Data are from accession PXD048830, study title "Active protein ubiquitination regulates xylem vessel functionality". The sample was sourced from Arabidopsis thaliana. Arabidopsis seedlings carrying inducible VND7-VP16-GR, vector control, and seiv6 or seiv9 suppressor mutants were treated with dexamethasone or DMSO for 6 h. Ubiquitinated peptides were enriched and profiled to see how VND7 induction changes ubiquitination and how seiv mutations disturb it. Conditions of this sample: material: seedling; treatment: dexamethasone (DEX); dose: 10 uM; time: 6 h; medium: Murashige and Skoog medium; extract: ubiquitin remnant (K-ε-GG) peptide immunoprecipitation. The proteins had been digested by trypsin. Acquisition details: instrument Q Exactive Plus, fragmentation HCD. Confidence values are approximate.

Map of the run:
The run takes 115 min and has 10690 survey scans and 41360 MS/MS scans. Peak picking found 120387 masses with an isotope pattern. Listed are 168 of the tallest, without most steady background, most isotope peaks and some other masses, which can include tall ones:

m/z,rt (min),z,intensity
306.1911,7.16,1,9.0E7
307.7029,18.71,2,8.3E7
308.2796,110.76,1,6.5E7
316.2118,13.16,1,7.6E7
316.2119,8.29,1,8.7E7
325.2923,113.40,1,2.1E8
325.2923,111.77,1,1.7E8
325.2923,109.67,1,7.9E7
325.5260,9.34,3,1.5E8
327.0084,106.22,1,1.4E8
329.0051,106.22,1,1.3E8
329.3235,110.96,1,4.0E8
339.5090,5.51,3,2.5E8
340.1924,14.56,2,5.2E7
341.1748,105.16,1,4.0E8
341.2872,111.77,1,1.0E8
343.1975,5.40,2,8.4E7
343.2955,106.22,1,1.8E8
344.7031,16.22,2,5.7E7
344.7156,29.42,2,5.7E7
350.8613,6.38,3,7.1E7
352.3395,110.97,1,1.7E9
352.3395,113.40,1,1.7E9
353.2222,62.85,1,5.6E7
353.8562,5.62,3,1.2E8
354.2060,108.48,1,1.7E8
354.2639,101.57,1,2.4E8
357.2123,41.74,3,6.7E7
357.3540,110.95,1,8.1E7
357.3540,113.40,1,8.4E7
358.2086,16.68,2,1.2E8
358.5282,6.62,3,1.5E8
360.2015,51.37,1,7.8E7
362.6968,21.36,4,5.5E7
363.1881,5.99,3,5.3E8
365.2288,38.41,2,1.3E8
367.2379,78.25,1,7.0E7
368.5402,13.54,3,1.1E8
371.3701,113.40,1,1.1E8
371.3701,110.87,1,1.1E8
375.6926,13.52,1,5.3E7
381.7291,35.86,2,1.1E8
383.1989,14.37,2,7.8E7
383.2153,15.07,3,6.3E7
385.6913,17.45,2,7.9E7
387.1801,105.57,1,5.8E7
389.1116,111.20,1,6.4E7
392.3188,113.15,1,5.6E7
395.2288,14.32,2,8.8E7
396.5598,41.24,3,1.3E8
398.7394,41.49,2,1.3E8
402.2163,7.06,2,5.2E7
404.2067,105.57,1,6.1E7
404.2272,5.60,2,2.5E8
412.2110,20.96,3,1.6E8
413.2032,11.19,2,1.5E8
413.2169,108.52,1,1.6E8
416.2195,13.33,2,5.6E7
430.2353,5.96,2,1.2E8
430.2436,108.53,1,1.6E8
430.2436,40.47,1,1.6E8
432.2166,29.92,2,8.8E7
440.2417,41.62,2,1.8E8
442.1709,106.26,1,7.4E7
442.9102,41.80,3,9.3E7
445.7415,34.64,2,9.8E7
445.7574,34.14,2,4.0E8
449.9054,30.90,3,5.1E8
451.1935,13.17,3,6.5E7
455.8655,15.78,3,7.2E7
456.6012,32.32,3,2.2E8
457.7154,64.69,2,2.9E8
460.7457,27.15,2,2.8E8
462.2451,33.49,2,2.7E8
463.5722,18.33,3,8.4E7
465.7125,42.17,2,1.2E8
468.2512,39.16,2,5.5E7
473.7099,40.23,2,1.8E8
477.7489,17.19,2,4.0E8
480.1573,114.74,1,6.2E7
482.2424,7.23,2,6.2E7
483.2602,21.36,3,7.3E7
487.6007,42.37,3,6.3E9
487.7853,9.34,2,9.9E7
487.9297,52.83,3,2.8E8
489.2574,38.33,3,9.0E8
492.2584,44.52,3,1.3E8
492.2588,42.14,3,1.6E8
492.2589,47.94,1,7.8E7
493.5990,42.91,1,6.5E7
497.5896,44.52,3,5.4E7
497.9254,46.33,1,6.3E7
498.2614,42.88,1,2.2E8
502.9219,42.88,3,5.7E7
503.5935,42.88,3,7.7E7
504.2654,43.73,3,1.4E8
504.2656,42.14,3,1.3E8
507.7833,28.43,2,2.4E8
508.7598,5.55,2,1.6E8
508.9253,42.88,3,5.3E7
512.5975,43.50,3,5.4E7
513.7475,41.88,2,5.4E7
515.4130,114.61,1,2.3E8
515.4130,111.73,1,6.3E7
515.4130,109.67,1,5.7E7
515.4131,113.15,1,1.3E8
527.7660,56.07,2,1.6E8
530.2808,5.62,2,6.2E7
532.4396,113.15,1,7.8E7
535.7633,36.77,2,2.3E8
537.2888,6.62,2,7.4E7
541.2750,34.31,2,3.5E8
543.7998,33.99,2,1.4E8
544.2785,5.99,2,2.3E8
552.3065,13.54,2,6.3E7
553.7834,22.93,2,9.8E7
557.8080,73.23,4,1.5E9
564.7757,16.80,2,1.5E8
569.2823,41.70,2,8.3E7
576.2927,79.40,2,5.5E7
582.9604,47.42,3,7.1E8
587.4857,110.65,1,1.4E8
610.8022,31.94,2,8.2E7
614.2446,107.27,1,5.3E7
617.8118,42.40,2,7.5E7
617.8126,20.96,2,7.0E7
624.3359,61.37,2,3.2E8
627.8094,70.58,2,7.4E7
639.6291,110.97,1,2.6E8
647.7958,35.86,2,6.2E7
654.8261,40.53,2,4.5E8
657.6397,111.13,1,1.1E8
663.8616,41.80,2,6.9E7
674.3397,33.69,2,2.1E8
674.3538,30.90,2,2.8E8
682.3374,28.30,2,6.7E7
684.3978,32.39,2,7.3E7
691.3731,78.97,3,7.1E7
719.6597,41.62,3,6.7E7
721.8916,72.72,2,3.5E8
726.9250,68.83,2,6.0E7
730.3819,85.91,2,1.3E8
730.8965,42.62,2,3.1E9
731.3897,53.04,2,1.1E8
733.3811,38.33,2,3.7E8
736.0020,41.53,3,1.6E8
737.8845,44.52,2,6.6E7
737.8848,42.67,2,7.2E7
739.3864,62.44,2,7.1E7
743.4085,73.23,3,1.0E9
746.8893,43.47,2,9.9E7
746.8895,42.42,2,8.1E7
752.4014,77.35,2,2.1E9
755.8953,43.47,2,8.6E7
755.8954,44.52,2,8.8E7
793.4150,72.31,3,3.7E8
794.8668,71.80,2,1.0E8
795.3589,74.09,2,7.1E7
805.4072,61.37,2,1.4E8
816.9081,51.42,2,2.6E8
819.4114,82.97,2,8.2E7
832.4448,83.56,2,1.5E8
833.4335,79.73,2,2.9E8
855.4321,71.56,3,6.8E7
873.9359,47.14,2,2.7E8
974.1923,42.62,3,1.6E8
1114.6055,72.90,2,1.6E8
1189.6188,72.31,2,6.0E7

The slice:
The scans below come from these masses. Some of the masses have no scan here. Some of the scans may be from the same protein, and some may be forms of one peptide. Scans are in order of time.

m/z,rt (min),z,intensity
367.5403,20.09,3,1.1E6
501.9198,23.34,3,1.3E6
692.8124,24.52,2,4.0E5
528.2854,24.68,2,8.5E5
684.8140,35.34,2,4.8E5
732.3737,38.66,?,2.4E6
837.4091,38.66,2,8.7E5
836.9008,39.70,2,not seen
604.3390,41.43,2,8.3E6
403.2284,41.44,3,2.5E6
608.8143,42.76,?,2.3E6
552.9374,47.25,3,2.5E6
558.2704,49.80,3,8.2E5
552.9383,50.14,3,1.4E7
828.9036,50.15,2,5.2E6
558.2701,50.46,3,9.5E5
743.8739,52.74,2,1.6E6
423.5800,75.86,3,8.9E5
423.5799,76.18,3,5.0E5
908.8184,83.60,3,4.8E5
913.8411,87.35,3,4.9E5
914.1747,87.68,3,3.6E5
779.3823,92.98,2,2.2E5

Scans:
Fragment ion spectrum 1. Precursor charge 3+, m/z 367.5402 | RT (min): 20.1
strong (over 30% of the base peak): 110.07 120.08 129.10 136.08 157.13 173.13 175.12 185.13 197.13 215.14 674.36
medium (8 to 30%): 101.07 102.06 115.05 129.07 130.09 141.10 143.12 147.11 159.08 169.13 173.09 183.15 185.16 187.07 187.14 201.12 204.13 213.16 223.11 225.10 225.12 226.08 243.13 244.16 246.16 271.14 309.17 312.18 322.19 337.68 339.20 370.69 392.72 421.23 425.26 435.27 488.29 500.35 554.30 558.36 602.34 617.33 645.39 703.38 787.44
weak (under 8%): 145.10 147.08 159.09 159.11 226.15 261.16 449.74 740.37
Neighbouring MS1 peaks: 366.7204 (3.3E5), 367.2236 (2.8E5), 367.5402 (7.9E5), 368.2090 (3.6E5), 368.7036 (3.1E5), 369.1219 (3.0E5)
What each peak is: 175.12 [y1 +R] | 246.16 [y2 +A] | 488.29 [y3 +K(+114.04)] | 617.33 [y4 +E] | 309.17 [y4^2] | 674.36 [y5 +G] | 337.68 [y5^2] | 787.44 [y6 +I] | 185.13 [b2 +AL] | 449.74 [y7-H2O^2] | 157.13 [a2] | 102.06 [immonium E]
Best hit: ALEIGEK(+114.04)AR, probability 99%

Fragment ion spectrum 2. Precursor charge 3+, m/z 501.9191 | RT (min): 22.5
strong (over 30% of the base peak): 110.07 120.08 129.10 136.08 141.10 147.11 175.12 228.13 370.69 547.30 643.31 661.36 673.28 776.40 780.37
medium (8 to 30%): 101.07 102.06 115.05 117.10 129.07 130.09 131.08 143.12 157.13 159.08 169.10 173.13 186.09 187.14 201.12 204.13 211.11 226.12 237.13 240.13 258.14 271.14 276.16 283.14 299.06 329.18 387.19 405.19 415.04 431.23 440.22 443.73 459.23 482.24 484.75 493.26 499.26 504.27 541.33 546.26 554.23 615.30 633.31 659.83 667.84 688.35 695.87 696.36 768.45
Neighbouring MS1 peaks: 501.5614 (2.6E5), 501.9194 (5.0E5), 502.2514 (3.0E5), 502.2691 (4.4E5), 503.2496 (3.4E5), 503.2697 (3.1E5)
What each peak is: 147.11 [y1 +K] | 276.16 [y2 +E] | 405.19 [y3 +E] | 504.27 [y4 +V] | 633.31 [y5 +E] | 780.37 [y6 +F] | 169.10 [b2 +AP] | 482.24 [b5 +QGQ] | 129.10 [y1-H2O] | 130.09 [y1-NH3] | 258.14 [y2-H2O] | 387.19 [y3-H2O] | 615.30 [y5-H2O] | 141.10 [a2] | 283.14 [internal PQG] | 101.07 [immonium Q] | 102.06 [immonium E] | 120.08 [immonium F]
Best hit: APQGQK(+114.04)FEVEEK, probability 99%

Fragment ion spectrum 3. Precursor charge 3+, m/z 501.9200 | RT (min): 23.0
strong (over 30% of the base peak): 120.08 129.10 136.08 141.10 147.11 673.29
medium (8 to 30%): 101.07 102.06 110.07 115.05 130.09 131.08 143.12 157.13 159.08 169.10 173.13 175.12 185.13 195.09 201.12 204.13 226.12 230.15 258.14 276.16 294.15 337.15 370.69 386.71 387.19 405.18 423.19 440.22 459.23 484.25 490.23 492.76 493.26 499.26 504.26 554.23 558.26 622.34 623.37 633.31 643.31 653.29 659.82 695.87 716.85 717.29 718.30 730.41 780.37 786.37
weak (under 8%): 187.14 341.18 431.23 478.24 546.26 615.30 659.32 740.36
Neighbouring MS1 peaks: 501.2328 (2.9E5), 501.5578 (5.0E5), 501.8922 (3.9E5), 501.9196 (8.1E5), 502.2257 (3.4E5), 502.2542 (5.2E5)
The same precursor as scan 2. Shared peaks include scan 2's b2, y1, y2, y4, y5 and y6.
What each peak is: 147.11 [y1 +K] | 276.16 [y2 +E] | 504.26 [y4 +VE] | 633.31 [y5 +E] | 780.37 [y6 +F] | 716.85 [y11^2] | 169.10 [b2 +AP] | 129.10 [y1-H2O] | 130.09 [y1-NH3] | 258.14 [y2-H2O] | 387.19 [y3-H2O] | 615.30 [y5-H2O] | 659.32 [y10-H2O^2] | 337.15 [b4-NH3] | 141.10 [a2] | 101.07 [immonium Q] | 102.06 [immonium E] | 120.08 [immonium F] | 659.82 [y10-H2O^2+i]
Best hit: APQGQK(+114.04)FEVEEK, probability 99%

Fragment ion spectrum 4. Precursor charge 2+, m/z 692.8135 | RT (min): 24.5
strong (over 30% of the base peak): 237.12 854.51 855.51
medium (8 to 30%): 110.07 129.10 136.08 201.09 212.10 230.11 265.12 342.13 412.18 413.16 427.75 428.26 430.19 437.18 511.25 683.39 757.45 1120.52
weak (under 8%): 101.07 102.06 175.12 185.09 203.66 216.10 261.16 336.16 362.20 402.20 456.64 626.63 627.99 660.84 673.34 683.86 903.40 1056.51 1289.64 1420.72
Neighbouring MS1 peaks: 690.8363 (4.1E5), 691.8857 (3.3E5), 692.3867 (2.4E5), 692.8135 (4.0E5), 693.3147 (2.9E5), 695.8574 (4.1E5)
What each peak is: 175.12 [y1 +R] | 437.18 [y3 +M(+15.99)D] | 1120.52 [y9] | 265.12 [b2 +TY] | 336.16 [b3 +A] | 903.40 [y7-NH3] | 1056.51 [y9-CH4SO] | 237.12 [a2] | 101.07 [immonium Q] | 102.06 [immonium E] | 136.08 [immonium Y]
Best hit: TYAEQQNLM(+15.99)DR, probability 90%

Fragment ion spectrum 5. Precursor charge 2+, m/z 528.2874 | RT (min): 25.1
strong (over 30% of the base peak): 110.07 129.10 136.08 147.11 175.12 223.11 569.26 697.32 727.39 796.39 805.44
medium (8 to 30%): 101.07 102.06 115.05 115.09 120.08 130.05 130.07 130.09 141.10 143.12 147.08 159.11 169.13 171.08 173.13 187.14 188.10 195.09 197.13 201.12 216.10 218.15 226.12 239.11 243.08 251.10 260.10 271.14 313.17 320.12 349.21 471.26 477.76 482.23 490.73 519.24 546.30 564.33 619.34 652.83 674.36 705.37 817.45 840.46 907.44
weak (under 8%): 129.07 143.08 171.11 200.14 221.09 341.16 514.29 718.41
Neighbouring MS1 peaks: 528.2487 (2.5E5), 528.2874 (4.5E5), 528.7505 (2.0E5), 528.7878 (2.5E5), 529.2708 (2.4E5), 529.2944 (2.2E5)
What each peak is: 147.11 [y1 +K] | 817.45 [y8] | 477.76 [y9^2 +H] | 239.11 [b2 +TH] | 796.39 [b8] | 129.10 [y1-H2O] | 130.09 [y1-NH3] | 341.16 [b7-H2O^2] | 110.07 [immonium H] | 120.08 [immonium F]
Best hit: THAFAGNPLK, probability 35%; anything else, probability 65%

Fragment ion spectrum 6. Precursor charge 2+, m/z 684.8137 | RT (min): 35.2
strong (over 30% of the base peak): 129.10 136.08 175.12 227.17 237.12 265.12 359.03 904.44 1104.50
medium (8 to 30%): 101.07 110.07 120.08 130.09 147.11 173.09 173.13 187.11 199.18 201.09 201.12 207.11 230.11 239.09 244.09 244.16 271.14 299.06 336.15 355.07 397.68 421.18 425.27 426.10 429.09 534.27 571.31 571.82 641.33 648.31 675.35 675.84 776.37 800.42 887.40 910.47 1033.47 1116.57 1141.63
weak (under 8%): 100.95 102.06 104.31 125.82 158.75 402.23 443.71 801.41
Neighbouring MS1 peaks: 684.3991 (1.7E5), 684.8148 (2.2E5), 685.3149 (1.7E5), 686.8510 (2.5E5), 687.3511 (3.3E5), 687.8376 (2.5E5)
Relative to scan 4, the neutral mass is about 16.00 Da lighter. Recurring here: that scan's b2, b3 and y1. Moved by the same mass: that scan's y3 to 421.18, y9 to 1104.50.
What each peak is: 175.12 [y1 +R] | 421.18 [y3 +MD] | 534.27 [y4 +L] | 648.31 [y5 +N] | 776.37 [y6 +Q] | 1033.47 [y8 +EQ] | 1104.50 [y9 +A] | 265.12 [b2 +TY] | 336.15 [b3 +A] | 887.40 [y7-NH3] | 443.71 [y7-H2O^2] | 237.12 [a2] | 173.09 [internal AE-CO] | 201.09 [internal AE] | 101.07 [immonium Q] | 102.06 [immonium E] | 136.08 [immonium Y]
Best hit: TYAEQQNLMDR, probability 99%

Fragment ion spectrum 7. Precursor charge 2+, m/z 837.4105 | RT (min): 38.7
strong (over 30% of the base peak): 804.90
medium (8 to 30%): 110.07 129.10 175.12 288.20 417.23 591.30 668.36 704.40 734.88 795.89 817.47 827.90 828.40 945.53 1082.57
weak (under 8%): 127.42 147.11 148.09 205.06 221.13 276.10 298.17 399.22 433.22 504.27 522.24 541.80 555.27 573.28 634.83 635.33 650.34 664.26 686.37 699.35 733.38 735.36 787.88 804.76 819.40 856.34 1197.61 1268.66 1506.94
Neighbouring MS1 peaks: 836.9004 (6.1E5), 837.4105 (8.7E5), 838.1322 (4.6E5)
What each peak is: 175.12 [y1 +R] | 288.20 [y2 +I] | 504.27 [y4 +SE] | 591.30 [y5 +S] | 704.40 [y6 +L] | 817.47 [y7 +I] | 945.53 [y8 +Q] | 541.80 [y9^2 +H] | 1197.61 [y10 +D] | 1268.66 [y11 +A] | 634.83 [y11^2] | 699.35 [y12^2 +E] | 734.88 [y13^2 +A] | 205.06 [b2 +GM(+15.99)] | 276.10 [b3 +A] | 804.90 [p-CH4SO^2] | 827.90 [p-H2O^2] | 828.40 [p-NH3^2] | 110.07 [immonium H] | 635.33 [y11^2+i]
Best hit: GM(+15.99)AEADHQILSSEIR via the M+1 peak, probability 90%

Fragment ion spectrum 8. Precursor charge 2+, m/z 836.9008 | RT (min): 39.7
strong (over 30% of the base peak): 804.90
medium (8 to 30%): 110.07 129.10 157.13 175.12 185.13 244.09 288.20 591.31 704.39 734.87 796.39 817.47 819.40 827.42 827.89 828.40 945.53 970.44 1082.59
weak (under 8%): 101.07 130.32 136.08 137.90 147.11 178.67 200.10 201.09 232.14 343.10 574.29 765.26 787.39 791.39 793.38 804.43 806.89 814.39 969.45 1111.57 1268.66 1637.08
What each peak is: 175.12 [y1 +R] | 288.20 [y2 +I] | 591.31 [y5 +SSE] | 704.39 [y6 +L] | 817.47 [y7 +I] | 945.53 [y8 +Q] | 1082.59 [y9 +H] | 1268.66 [y11 +AD] | 734.87 [y13^2 +AE] | 574.29 [y5-NH3] | 804.90 [p-CH4SO^2] | 827.89 [p-H2O^2] | 828.40 [p-NH3^2] | 101.07 [immonium Q] | 110.07 [immonium H]
Best hit: GM(+15.99)AEADHQILSSEIR, probability 99%

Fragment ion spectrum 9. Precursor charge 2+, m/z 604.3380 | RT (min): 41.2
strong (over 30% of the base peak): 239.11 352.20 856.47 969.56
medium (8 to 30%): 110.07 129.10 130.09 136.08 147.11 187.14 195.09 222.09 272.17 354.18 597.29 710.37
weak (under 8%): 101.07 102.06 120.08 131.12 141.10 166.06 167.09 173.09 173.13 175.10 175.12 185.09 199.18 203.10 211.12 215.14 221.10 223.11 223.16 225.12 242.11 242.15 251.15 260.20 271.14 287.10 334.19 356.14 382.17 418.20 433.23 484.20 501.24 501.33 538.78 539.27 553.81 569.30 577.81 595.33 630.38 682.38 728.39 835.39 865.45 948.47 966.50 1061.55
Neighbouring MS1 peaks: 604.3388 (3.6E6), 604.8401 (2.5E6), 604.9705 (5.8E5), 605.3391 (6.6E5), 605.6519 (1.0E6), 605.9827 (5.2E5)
What each peak is: 147.11 [y1 +K] | 260.20 [y2 +L] | 630.38 [y5 +EQL] | 856.47 [y7 +PE] | 969.56 [y8 +L] | 553.81 [y9^2 +H] | 239.11 [b2 +TH] | 352.20 [b3 +L] | 835.39 [b7] | 418.20 [b7^2] | 948.47 [b8 +L] | 1061.55 [b9 +L] | 129.10 [y1-H2O] | 130.09 [y1-NH3] | 221.10 [b2-H2O] | 334.19 [b3-H2O] | 211.12 [a2] | 595.33 [p-H2O^2] | 223.16 [internal HL-CO] | 242.15 [internal QL] | 251.15 [internal HL] | 356.14 [internal PEE] | 484.20 [internal PEEQ] | 597.29 [internal PEEQL] | 710.37 [internal PEEQLL] | 101.07 [immonium Q] | 102.06 [immonium E] | 110.07 [immonium H]
Best hit: THLPEEQLLK, probability 99%

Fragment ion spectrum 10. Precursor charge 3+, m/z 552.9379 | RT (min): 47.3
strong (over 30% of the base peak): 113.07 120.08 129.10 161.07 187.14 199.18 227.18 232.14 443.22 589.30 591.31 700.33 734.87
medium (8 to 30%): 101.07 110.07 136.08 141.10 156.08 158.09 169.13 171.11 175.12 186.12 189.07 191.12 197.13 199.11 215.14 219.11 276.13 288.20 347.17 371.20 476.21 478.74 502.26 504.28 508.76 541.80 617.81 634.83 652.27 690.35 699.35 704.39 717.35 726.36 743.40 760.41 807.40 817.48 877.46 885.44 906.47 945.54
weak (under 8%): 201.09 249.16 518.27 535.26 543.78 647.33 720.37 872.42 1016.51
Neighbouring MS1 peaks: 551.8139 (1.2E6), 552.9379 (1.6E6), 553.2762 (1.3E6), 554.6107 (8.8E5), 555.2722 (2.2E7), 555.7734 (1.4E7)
Against scan 8, this peptide measures about 16.00 Da lighter. The peaks in common include that scan's y1, y2, y5, y6, y7, y8 and y13^2.
What each peak is: 175.12 [y1 +R] | 288.20 [y2 +I] | 504.28 [y4 +SE] | 591.31 [y5 +S] | 704.39 [y6 +L] | 817.48 [y7 +I] | 945.54 [y8 +Q] | 541.80 [y9^2 +H] | 634.83 [y11^2 +AD] | 699.35 [y12^2 +E] | 734.87 [y13^2 +A] | 189.07 [b2 +GM] | 158.09 [y1-NH3] | 690.35 [y12-H2O^2] | 726.36 [y13-NH3^2] | 161.07 [a2] | 101.07 [immonium Q] | 110.07 [immonium H]
Best hit: GMAEADHQILSSEIR, probability 99%

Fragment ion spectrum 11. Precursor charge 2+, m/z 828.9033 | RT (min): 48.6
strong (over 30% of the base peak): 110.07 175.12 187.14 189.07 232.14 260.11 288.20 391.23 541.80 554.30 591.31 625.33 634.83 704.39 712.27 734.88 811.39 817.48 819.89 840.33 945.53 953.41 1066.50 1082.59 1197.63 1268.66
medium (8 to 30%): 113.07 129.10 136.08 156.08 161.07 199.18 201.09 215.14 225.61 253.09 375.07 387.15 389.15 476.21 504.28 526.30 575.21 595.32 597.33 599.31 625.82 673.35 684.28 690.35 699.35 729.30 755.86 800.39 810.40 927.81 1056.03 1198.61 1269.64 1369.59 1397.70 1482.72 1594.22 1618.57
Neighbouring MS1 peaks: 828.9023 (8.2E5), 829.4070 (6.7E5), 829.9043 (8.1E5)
Same neutral mass as scan 10, in a different charge state. Shared peaks include that scan's y5, y6, y7, y8, y9^2, y11^2, y12^2 and y13^2.
What each peak is: 175.12 [y1 +R] | 288.20 [y2 +I] | 504.28 [y4 +SE] | 591.31 [y5 +S] | 704.39 [y6 +L] | 817.48 [y7 +I] | 945.53 [y8 +Q] | 1082.59 [y9 +H] | 541.80 [y9^2] | 1197.63 [y10 +D] | 599.31 [y10^2] | 1268.66 [y11 +A] | 634.83 [y11^2] | 1397.70 [y12 +E] | 699.35 [y12^2] | 734.88 [y13^2 +A] | 800.39 [y14^2 +M] | 189.07 [b2 +GM] | 260.11 [b3 +A] | 389.15 [b4 +E] | 575.21 [b6 +AD] | 712.27 [b7 +H] | 840.33 [b8 +Q] | 953.41 [b9 +I] | 1066.50 [b10 +L] | 1369.59 [b13 +SSE] | 625.82 [y11-H2O^2] | 690.35 [y12-H2O^2] | 161.07 [a2] | 684.28 [a7] | 819.89 [p-H2O^2] | 201.09 [internal AE] | 253.09 [internal DH] | 387.15 [internal AEAD] | 110.07 [immonium H]
Best hit: GMAEADHQILSSEIR, probability 99%

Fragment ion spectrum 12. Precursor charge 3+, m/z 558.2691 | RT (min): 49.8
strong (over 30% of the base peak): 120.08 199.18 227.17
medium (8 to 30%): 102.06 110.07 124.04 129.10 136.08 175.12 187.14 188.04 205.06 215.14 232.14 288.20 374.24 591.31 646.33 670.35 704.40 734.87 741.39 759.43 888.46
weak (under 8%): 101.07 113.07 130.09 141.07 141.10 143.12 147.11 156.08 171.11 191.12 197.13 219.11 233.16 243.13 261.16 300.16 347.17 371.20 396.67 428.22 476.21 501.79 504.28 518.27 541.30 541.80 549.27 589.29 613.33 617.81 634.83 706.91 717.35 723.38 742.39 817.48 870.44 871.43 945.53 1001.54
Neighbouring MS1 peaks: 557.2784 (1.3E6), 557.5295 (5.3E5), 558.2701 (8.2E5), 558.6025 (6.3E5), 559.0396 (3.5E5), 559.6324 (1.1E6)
The same neutral mass as scan 8, at another charge, but 10 min later. Recurring here: scan 8's y1, y2, y5, y6, y7, y8 and y13^2.
What each peak is: 175.12 [y1 +R] | 288.20 [y2 +I] | 504.28 [y4 +SE] | 591.31 [y5 +S] | 704.40 [y6 +L] | 817.48 [y7 +I] | 945.53 [y8 +Q] | 541.80 [y9^2 +H] | 634.83 [y11^2 +AD] | 734.87 [y13^2 +AE] | 205.06 [b2 +GM(+15.99)] | 141.07 [b2-CH4SO] | 476.21 [b9-H2O^2] | 101.07 [immonium Q] | 102.06 [immonium E] | 110.07 [immonium H]
Best hit: GM(+15.99)AEADHQILSSEIR, probability 99%

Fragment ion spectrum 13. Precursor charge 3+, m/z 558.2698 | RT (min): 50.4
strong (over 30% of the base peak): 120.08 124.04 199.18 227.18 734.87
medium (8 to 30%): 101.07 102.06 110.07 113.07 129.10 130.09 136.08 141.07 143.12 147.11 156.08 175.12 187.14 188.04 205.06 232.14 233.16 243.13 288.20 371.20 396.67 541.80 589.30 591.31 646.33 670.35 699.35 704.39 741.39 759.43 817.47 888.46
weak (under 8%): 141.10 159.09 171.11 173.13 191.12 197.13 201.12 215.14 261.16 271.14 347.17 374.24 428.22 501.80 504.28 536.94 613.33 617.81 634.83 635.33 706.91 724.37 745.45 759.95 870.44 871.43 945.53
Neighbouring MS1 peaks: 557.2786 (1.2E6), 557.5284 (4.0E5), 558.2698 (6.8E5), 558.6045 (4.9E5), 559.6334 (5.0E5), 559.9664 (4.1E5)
Same neutral mass as scan 8, in a different charge state, but 11 min later. The peaks in common include that scan's y1, y2, y5, y6, y7, y8 and y13^2.
What each peak is: 175.12 [y1 +R] | 288.20 [y2 +I] | 504.28 [y4 +SE] | 591.31 [y5 +S] | 704.39 [y6 +L] | 817.47 [y7 +I] | 945.53 [y8 +Q] | 541.80 [y9^2 +H] | 634.83 [y11^2 +AD] | 699.35 [y12^2 +E] | 734.87 [y13^2 +A] | 205.06 [b2 +GM(+15.99)] | 141.07 [b2-CH4SO] | 536.94 [p-CH4SO^3] | 101.07 [immonium Q] | 102.06 [immonium E] | 110.07 [immonium H] | 635.33 [y11^2+i]
Best hit: GM(+15.99)AEADHQILSSEIR, probability 99%

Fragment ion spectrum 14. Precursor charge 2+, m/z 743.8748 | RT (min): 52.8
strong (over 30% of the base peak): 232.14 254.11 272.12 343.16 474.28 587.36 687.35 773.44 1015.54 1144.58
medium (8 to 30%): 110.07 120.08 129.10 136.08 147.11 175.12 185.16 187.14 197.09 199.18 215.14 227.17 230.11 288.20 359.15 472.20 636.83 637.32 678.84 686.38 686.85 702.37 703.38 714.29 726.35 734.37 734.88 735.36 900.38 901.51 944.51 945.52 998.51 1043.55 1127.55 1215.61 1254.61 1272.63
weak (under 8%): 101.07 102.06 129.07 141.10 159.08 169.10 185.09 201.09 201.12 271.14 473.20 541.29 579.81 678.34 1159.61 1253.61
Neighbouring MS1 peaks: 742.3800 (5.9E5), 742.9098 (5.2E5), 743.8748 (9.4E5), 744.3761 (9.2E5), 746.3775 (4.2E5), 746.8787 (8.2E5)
What each peak is: 175.12 [y1 +R] | 232.14 [y2 +G] | 474.28 [y3 +K(+114.04)] | 587.36 [y4 +L] | 773.44 [y5 +W] | 901.51 [y6 +Q] | 1015.54 [y7 +N] | 1144.58 [y8 +E] | 1215.61 [y9 +A] | 1272.63 [y10 +G] | 636.83 [y10^2] | 687.35 [y11^2 +T] | 272.12 [b3 +(+42.01)-ATG] | 343.16 [b4 +A] | 472.20 [b5 +E] | 714.29 [b7 +NQ] | 900.38 [b8 +W] | 998.51 [y7-NH3] | 1127.55 [y8-NH3] | 678.34 [y11-H2O^2] | 678.84 [y11-NH3^2] | 197.09 [b2-H2O] | 254.11 [b3-H2O] | 735.36 [p-NH3^2] | 129.07 [internal GA] | 159.08 [internal TG] | 201.09 [internal AE] | 230.11 [internal TGA] | 359.15 [internal TGAE] | 101.07 [immonium Q] | 102.06 [immonium E] | 637.32 [y10^2+i]
Best hit: (+42.01)-ATGAENQWLK(+114.04)GR, probability 99%

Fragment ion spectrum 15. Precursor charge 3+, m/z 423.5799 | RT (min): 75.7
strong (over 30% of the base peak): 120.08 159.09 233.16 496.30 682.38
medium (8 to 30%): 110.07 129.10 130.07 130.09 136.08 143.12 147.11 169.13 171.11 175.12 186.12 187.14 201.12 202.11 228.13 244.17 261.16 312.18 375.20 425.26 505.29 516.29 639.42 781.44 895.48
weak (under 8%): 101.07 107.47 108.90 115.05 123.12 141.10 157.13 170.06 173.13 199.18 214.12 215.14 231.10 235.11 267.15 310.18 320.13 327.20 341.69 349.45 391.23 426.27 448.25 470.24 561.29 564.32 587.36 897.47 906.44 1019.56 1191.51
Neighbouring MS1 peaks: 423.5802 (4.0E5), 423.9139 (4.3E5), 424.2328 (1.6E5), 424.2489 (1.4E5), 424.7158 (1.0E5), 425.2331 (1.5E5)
What each peak is: 175.12 [y1 +R] | 312.18 [y2 +H] | 425.26 [y3 +I] | 496.30 [y4 +A] | 682.38 [y5 +W] | 341.69 [y5^2] | 781.44 [y6 +V] | 391.23 [y6^2] | 895.48 [y7 +N] | 448.25 [y7^2] | 261.16 [b2 +IF] | 587.36 [b5 +INV] | 233.16 [a2] | 186.12 [internal NV-CO] | 214.12 [internal NV] | 228.13 [internal IN] | 327.20 [internal INV] | 375.20 [internal FIN] | 110.07 [immonium H] | 120.08 [immonium F] | 159.09 [immonium W]
Best hit: IFINVWAIHR, probability 99%

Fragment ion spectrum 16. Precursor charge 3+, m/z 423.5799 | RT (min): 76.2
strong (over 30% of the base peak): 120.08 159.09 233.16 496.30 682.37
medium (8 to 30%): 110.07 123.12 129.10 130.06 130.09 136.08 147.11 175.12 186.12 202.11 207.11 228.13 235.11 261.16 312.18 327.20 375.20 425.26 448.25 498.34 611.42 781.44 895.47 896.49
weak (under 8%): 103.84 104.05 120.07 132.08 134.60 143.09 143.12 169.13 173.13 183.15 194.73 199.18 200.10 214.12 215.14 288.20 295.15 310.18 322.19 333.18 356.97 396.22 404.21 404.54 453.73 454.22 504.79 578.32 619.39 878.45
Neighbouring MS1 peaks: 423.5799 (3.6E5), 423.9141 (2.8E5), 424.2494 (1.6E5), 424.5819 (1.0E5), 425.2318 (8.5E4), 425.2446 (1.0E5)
The same precursor as scan 15. Recurring here: scan 15's y1, y2, y3, y4, y5, y6, y7 and y7^2.
What each peak is: 175.12 [y1 +R] | 312.18 [y2 +H] | 425.26 [y3 +I] | 496.30 [y4 +A] | 682.37 [y5 +W] | 781.44 [y6 +V] | 895.47 [y7 +N] | 448.25 [y7^2] | 504.79 [y8^2 +I] | 578.32 [y9^2 +F] | 261.16 [b2 +IF] | 295.15 [y2-NH3] | 333.18 [y5-NH3^2] | 878.45 [y7-NH3] | 233.16 [a2] | 186.12 [internal NV-CO] | 214.12 [internal NV] | 228.13 [internal IN] | 322.19 [internal AIH] | 327.20 [internal INV] | 375.20 [internal FIN] | 110.07 [immonium H] | 120.08 [immonium F] | 159.09 [immonium W]
Best hit: IFINVWAIHR, probability 99%

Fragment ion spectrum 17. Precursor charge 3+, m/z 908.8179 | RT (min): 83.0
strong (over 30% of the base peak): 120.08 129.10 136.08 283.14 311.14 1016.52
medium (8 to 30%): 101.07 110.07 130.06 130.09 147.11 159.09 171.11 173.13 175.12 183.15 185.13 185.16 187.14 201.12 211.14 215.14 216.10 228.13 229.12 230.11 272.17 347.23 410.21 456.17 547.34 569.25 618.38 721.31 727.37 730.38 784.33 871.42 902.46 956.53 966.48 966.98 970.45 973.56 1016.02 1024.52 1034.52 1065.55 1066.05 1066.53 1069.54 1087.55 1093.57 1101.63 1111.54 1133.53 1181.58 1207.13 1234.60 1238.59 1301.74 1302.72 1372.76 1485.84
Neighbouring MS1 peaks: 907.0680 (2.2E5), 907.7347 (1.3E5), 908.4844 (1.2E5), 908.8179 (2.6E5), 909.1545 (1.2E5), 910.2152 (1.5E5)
What each peak is: 147.11 [y1 +K] | 347.23 [y3 +SI] | 547.34 [y5 +SL] | 618.38 [y6 +A] | 973.56 [y9 +NQL] | 1101.63 [y10 +Q] | 1301.74 [y12 +SI] | 1372.76 [y13 +A] | 1485.84 [y14 +I] | 1093.57 [y20^2] | 1207.13 [y22^2 +VQ] | 311.14 [b2 +FY] | 410.21 [b3 +V] | 1238.59 [b10] | 129.10 [y1-H2O] | 130.09 [y1-NH3] | 956.53 [y9-NH3] | 283.14 [a2] | 902.46 [p-H2O^3] | 173.13 [internal SI-CO] | 185.13 [internal IA] | 201.12 [internal SI] | 216.10 [internal QS] | 228.13 [internal VQ] | 101.07 [immonium Q] | 120.08 [immonium F] | 136.08 [immonium Y]
Best hit: FYVQSAGDQK(+114.04)IASIQNQLASLSIK via the M+1 peak, probability 99%

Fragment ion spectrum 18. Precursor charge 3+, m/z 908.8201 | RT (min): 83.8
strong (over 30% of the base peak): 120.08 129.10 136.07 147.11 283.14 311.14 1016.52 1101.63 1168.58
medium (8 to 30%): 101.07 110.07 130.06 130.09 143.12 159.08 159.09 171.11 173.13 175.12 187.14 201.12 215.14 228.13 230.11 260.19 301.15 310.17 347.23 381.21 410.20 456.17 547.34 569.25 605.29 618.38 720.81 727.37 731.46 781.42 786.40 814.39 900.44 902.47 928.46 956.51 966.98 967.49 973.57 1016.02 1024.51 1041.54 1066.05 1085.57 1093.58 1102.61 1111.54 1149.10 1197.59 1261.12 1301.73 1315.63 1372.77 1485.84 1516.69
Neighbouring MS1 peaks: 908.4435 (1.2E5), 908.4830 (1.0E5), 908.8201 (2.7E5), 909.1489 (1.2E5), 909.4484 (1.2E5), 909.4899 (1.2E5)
What each peak is: 147.11 [y1 +K] | 260.19 [y2 +I] | 347.23 [y3 +S] | 547.34 [y5 +SL] | 618.38 [y6 +A] | 731.46 [y7 +L] | 973.57 [y9 +NQ] | 1301.73 [y12 +SIQ] | 1372.77 [y13 +A] | 1485.84 [y14 +I] | 1093.58 [y20^2] | 311.14 [b2 +FY] | 410.20 [b3 +V] | 129.10 [y1-H2O] | 130.09 [y1-NH3] | 1149.10 [y21-NH3^2] | 283.14 [a2] | 902.47 [p-H2O^3] | 159.08 [internal SA] | 173.13 [internal SI-CO] | 201.12 [internal SI] | 228.13 [internal VQ] | 101.07 [immonium Q] | 120.08 [immonium F] | 136.07 [immonium Y]
Best hit: FYVQSAGDQK(+114.04)IASIQNQLASLSIK via the M+1 peak, probability 98%

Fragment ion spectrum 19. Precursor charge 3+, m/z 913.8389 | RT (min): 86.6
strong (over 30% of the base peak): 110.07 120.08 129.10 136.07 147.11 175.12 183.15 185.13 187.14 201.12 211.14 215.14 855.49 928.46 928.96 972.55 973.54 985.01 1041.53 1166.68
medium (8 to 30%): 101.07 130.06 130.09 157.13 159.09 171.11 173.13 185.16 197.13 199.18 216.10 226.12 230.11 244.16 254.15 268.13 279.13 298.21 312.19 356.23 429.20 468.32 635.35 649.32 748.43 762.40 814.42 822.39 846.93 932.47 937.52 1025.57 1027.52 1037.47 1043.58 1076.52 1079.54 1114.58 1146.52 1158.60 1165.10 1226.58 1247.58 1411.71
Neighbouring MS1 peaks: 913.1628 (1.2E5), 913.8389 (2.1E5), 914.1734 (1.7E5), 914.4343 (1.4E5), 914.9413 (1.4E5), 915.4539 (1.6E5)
What each peak is: 147.11 [y1 +K] | 244.16 [y2 +P] | 649.32 [y6] | 762.40 [y7 +I] | 972.55 [y9 +PI] | 1043.58 [y10 +A] | 1158.60 [y11 +D] | 185.13 [b2 +IA] | 129.10 [y1-H2O] | 130.09 [y1-NH3] | 1025.57 [y10-H2O] | 748.43 [y13-H2O^2] | 254.15 [b3-H2O] | 157.13 [a2] | 101.07 [immonium Q] | 120.08 [immonium F]
Best hit: IASIQNQLASLSIK(+114.04)DAPIIGSFNPK, probability 90%

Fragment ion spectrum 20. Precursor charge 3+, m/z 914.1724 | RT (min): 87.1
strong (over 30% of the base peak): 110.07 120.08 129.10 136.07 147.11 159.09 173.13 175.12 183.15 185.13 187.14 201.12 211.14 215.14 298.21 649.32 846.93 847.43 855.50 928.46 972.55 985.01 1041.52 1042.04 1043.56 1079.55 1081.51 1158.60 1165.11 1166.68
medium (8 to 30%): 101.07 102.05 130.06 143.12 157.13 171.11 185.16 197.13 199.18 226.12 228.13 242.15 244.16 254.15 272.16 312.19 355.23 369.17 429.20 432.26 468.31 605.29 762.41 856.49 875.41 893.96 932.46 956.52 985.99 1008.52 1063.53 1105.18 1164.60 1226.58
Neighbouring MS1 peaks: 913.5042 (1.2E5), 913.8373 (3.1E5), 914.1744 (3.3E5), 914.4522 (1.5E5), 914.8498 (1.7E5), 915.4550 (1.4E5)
What each peak is: 147.11 [y1 +K] | 244.16 [y2 +P] | 649.32 [y6] | 762.41 [y7 +I] | 972.55 [y9 +PI] | 1158.60 [y11 +DA] | 185.13 [b2 +IA] | 272.16 [b3 +S] | 129.10 [y1-H2O] | 254.15 [b3-H2O] | 157.13 [a2] | 429.20 [internal K(+114.04)DA] | 101.07 [immonium Q] | 120.08 [immonium F]
Best hit: IASIQNQLASLSIK(+114.04)DAPIIGSFNPK via the M+1 peak, probability 75%; IASIQN(+0.98)QLASLSIK(+114.04)DAPIIGSFNPK, probability 10%; anything else, probability 15%

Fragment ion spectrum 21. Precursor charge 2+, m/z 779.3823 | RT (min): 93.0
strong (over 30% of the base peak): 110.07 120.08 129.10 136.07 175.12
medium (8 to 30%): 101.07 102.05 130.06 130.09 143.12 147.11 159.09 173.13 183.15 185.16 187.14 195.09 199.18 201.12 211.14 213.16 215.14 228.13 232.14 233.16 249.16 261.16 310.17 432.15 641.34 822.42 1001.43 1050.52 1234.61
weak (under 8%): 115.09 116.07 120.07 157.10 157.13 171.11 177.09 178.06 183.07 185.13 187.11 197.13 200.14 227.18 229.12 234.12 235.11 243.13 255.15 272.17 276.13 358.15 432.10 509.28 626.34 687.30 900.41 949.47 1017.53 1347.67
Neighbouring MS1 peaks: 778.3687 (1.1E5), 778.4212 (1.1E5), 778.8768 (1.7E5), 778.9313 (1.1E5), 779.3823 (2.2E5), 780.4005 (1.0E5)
What each peak is: none made
Best hit: no peptide assigned

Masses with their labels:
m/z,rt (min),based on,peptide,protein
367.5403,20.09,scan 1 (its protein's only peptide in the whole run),ALEIGEK(+114.04)AR,PGM1 (rests on one peptide)
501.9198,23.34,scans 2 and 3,APQGQK(+114.04)FEVEEK,CYP706A1
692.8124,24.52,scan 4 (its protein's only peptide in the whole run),TYAEQQNLM(+15.99)DR,Mge1 (rests on one peptide)
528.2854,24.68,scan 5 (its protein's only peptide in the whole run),THAFAGNPLK (only a guess),"NUDT19, if the peptide is right (rests on one peptide)"
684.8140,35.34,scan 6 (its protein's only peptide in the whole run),TYAEQQNLMDR,Mge1 (rests on one peptide)
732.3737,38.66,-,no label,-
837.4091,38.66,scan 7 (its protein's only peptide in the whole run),GM(+15.99)AEADHQILSSEIR via the M+1 peak,AAO2 (rests on one peptide)
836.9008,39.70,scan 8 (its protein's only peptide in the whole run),GM(+15.99)AEADHQILSSEIR,AAO2 (rests on one peptide)
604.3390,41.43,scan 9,THLPEEQLLK,At1g75280
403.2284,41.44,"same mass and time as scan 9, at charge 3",THLPEEQLLK,At1g75280
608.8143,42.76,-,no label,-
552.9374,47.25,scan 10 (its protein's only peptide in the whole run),GMAEADHQILSSEIR,AAO2 (rests on one peptide)
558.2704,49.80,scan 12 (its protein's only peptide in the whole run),GM(+15.99)AEADHQILSSEIR,AAO2 (rests on one peptide)
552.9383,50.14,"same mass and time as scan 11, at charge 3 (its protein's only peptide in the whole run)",GMAEADHQILSSEIR,AAO2 (rests on one peptide)
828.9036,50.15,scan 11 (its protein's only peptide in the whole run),GMAEADHQILSSEIR,AAO2 (rests on one peptide)
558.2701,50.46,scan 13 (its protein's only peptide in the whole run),GM(+15.99)AEADHQILSSEIR,AAO2 (rests on one peptide)
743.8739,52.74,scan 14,(+42.01)-ATGAENQWLK(+114.04)GR,TSN1
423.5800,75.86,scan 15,IFINVWAIHR,CYP706A1
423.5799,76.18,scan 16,IFINVWAIHR,CYP706A1
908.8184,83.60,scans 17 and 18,FYVQSAGDQK(+114.04)IASIQNQLASLSIK via the M+1 peak,TSN1
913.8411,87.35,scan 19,IASIQNQLASLSIK(+114.04)DAPIIGSFNPK,TSN1
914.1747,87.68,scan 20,IASIQNQLASLSIK(+114.04)DAPIIGSFNPK via the M+1 peak (uncertain),TSN1
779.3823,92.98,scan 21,no label,-

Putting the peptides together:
- Scans 2, 3, 15 and 16: 2 peptides of Cytochrome P450, family 706, subfamily A, polypeptide 1 (CYP706A1, F4JLY4). These scans cover residues 445-454 and 519-530 of its 557 residues.
- Scans 14, 17, 18, 19 and 20: 3 peptides of Ribonuclease TUDOR 1 (TSN1, Q8VZG7). These scans cover residues 2-13 and 750-784 of its 991 residues.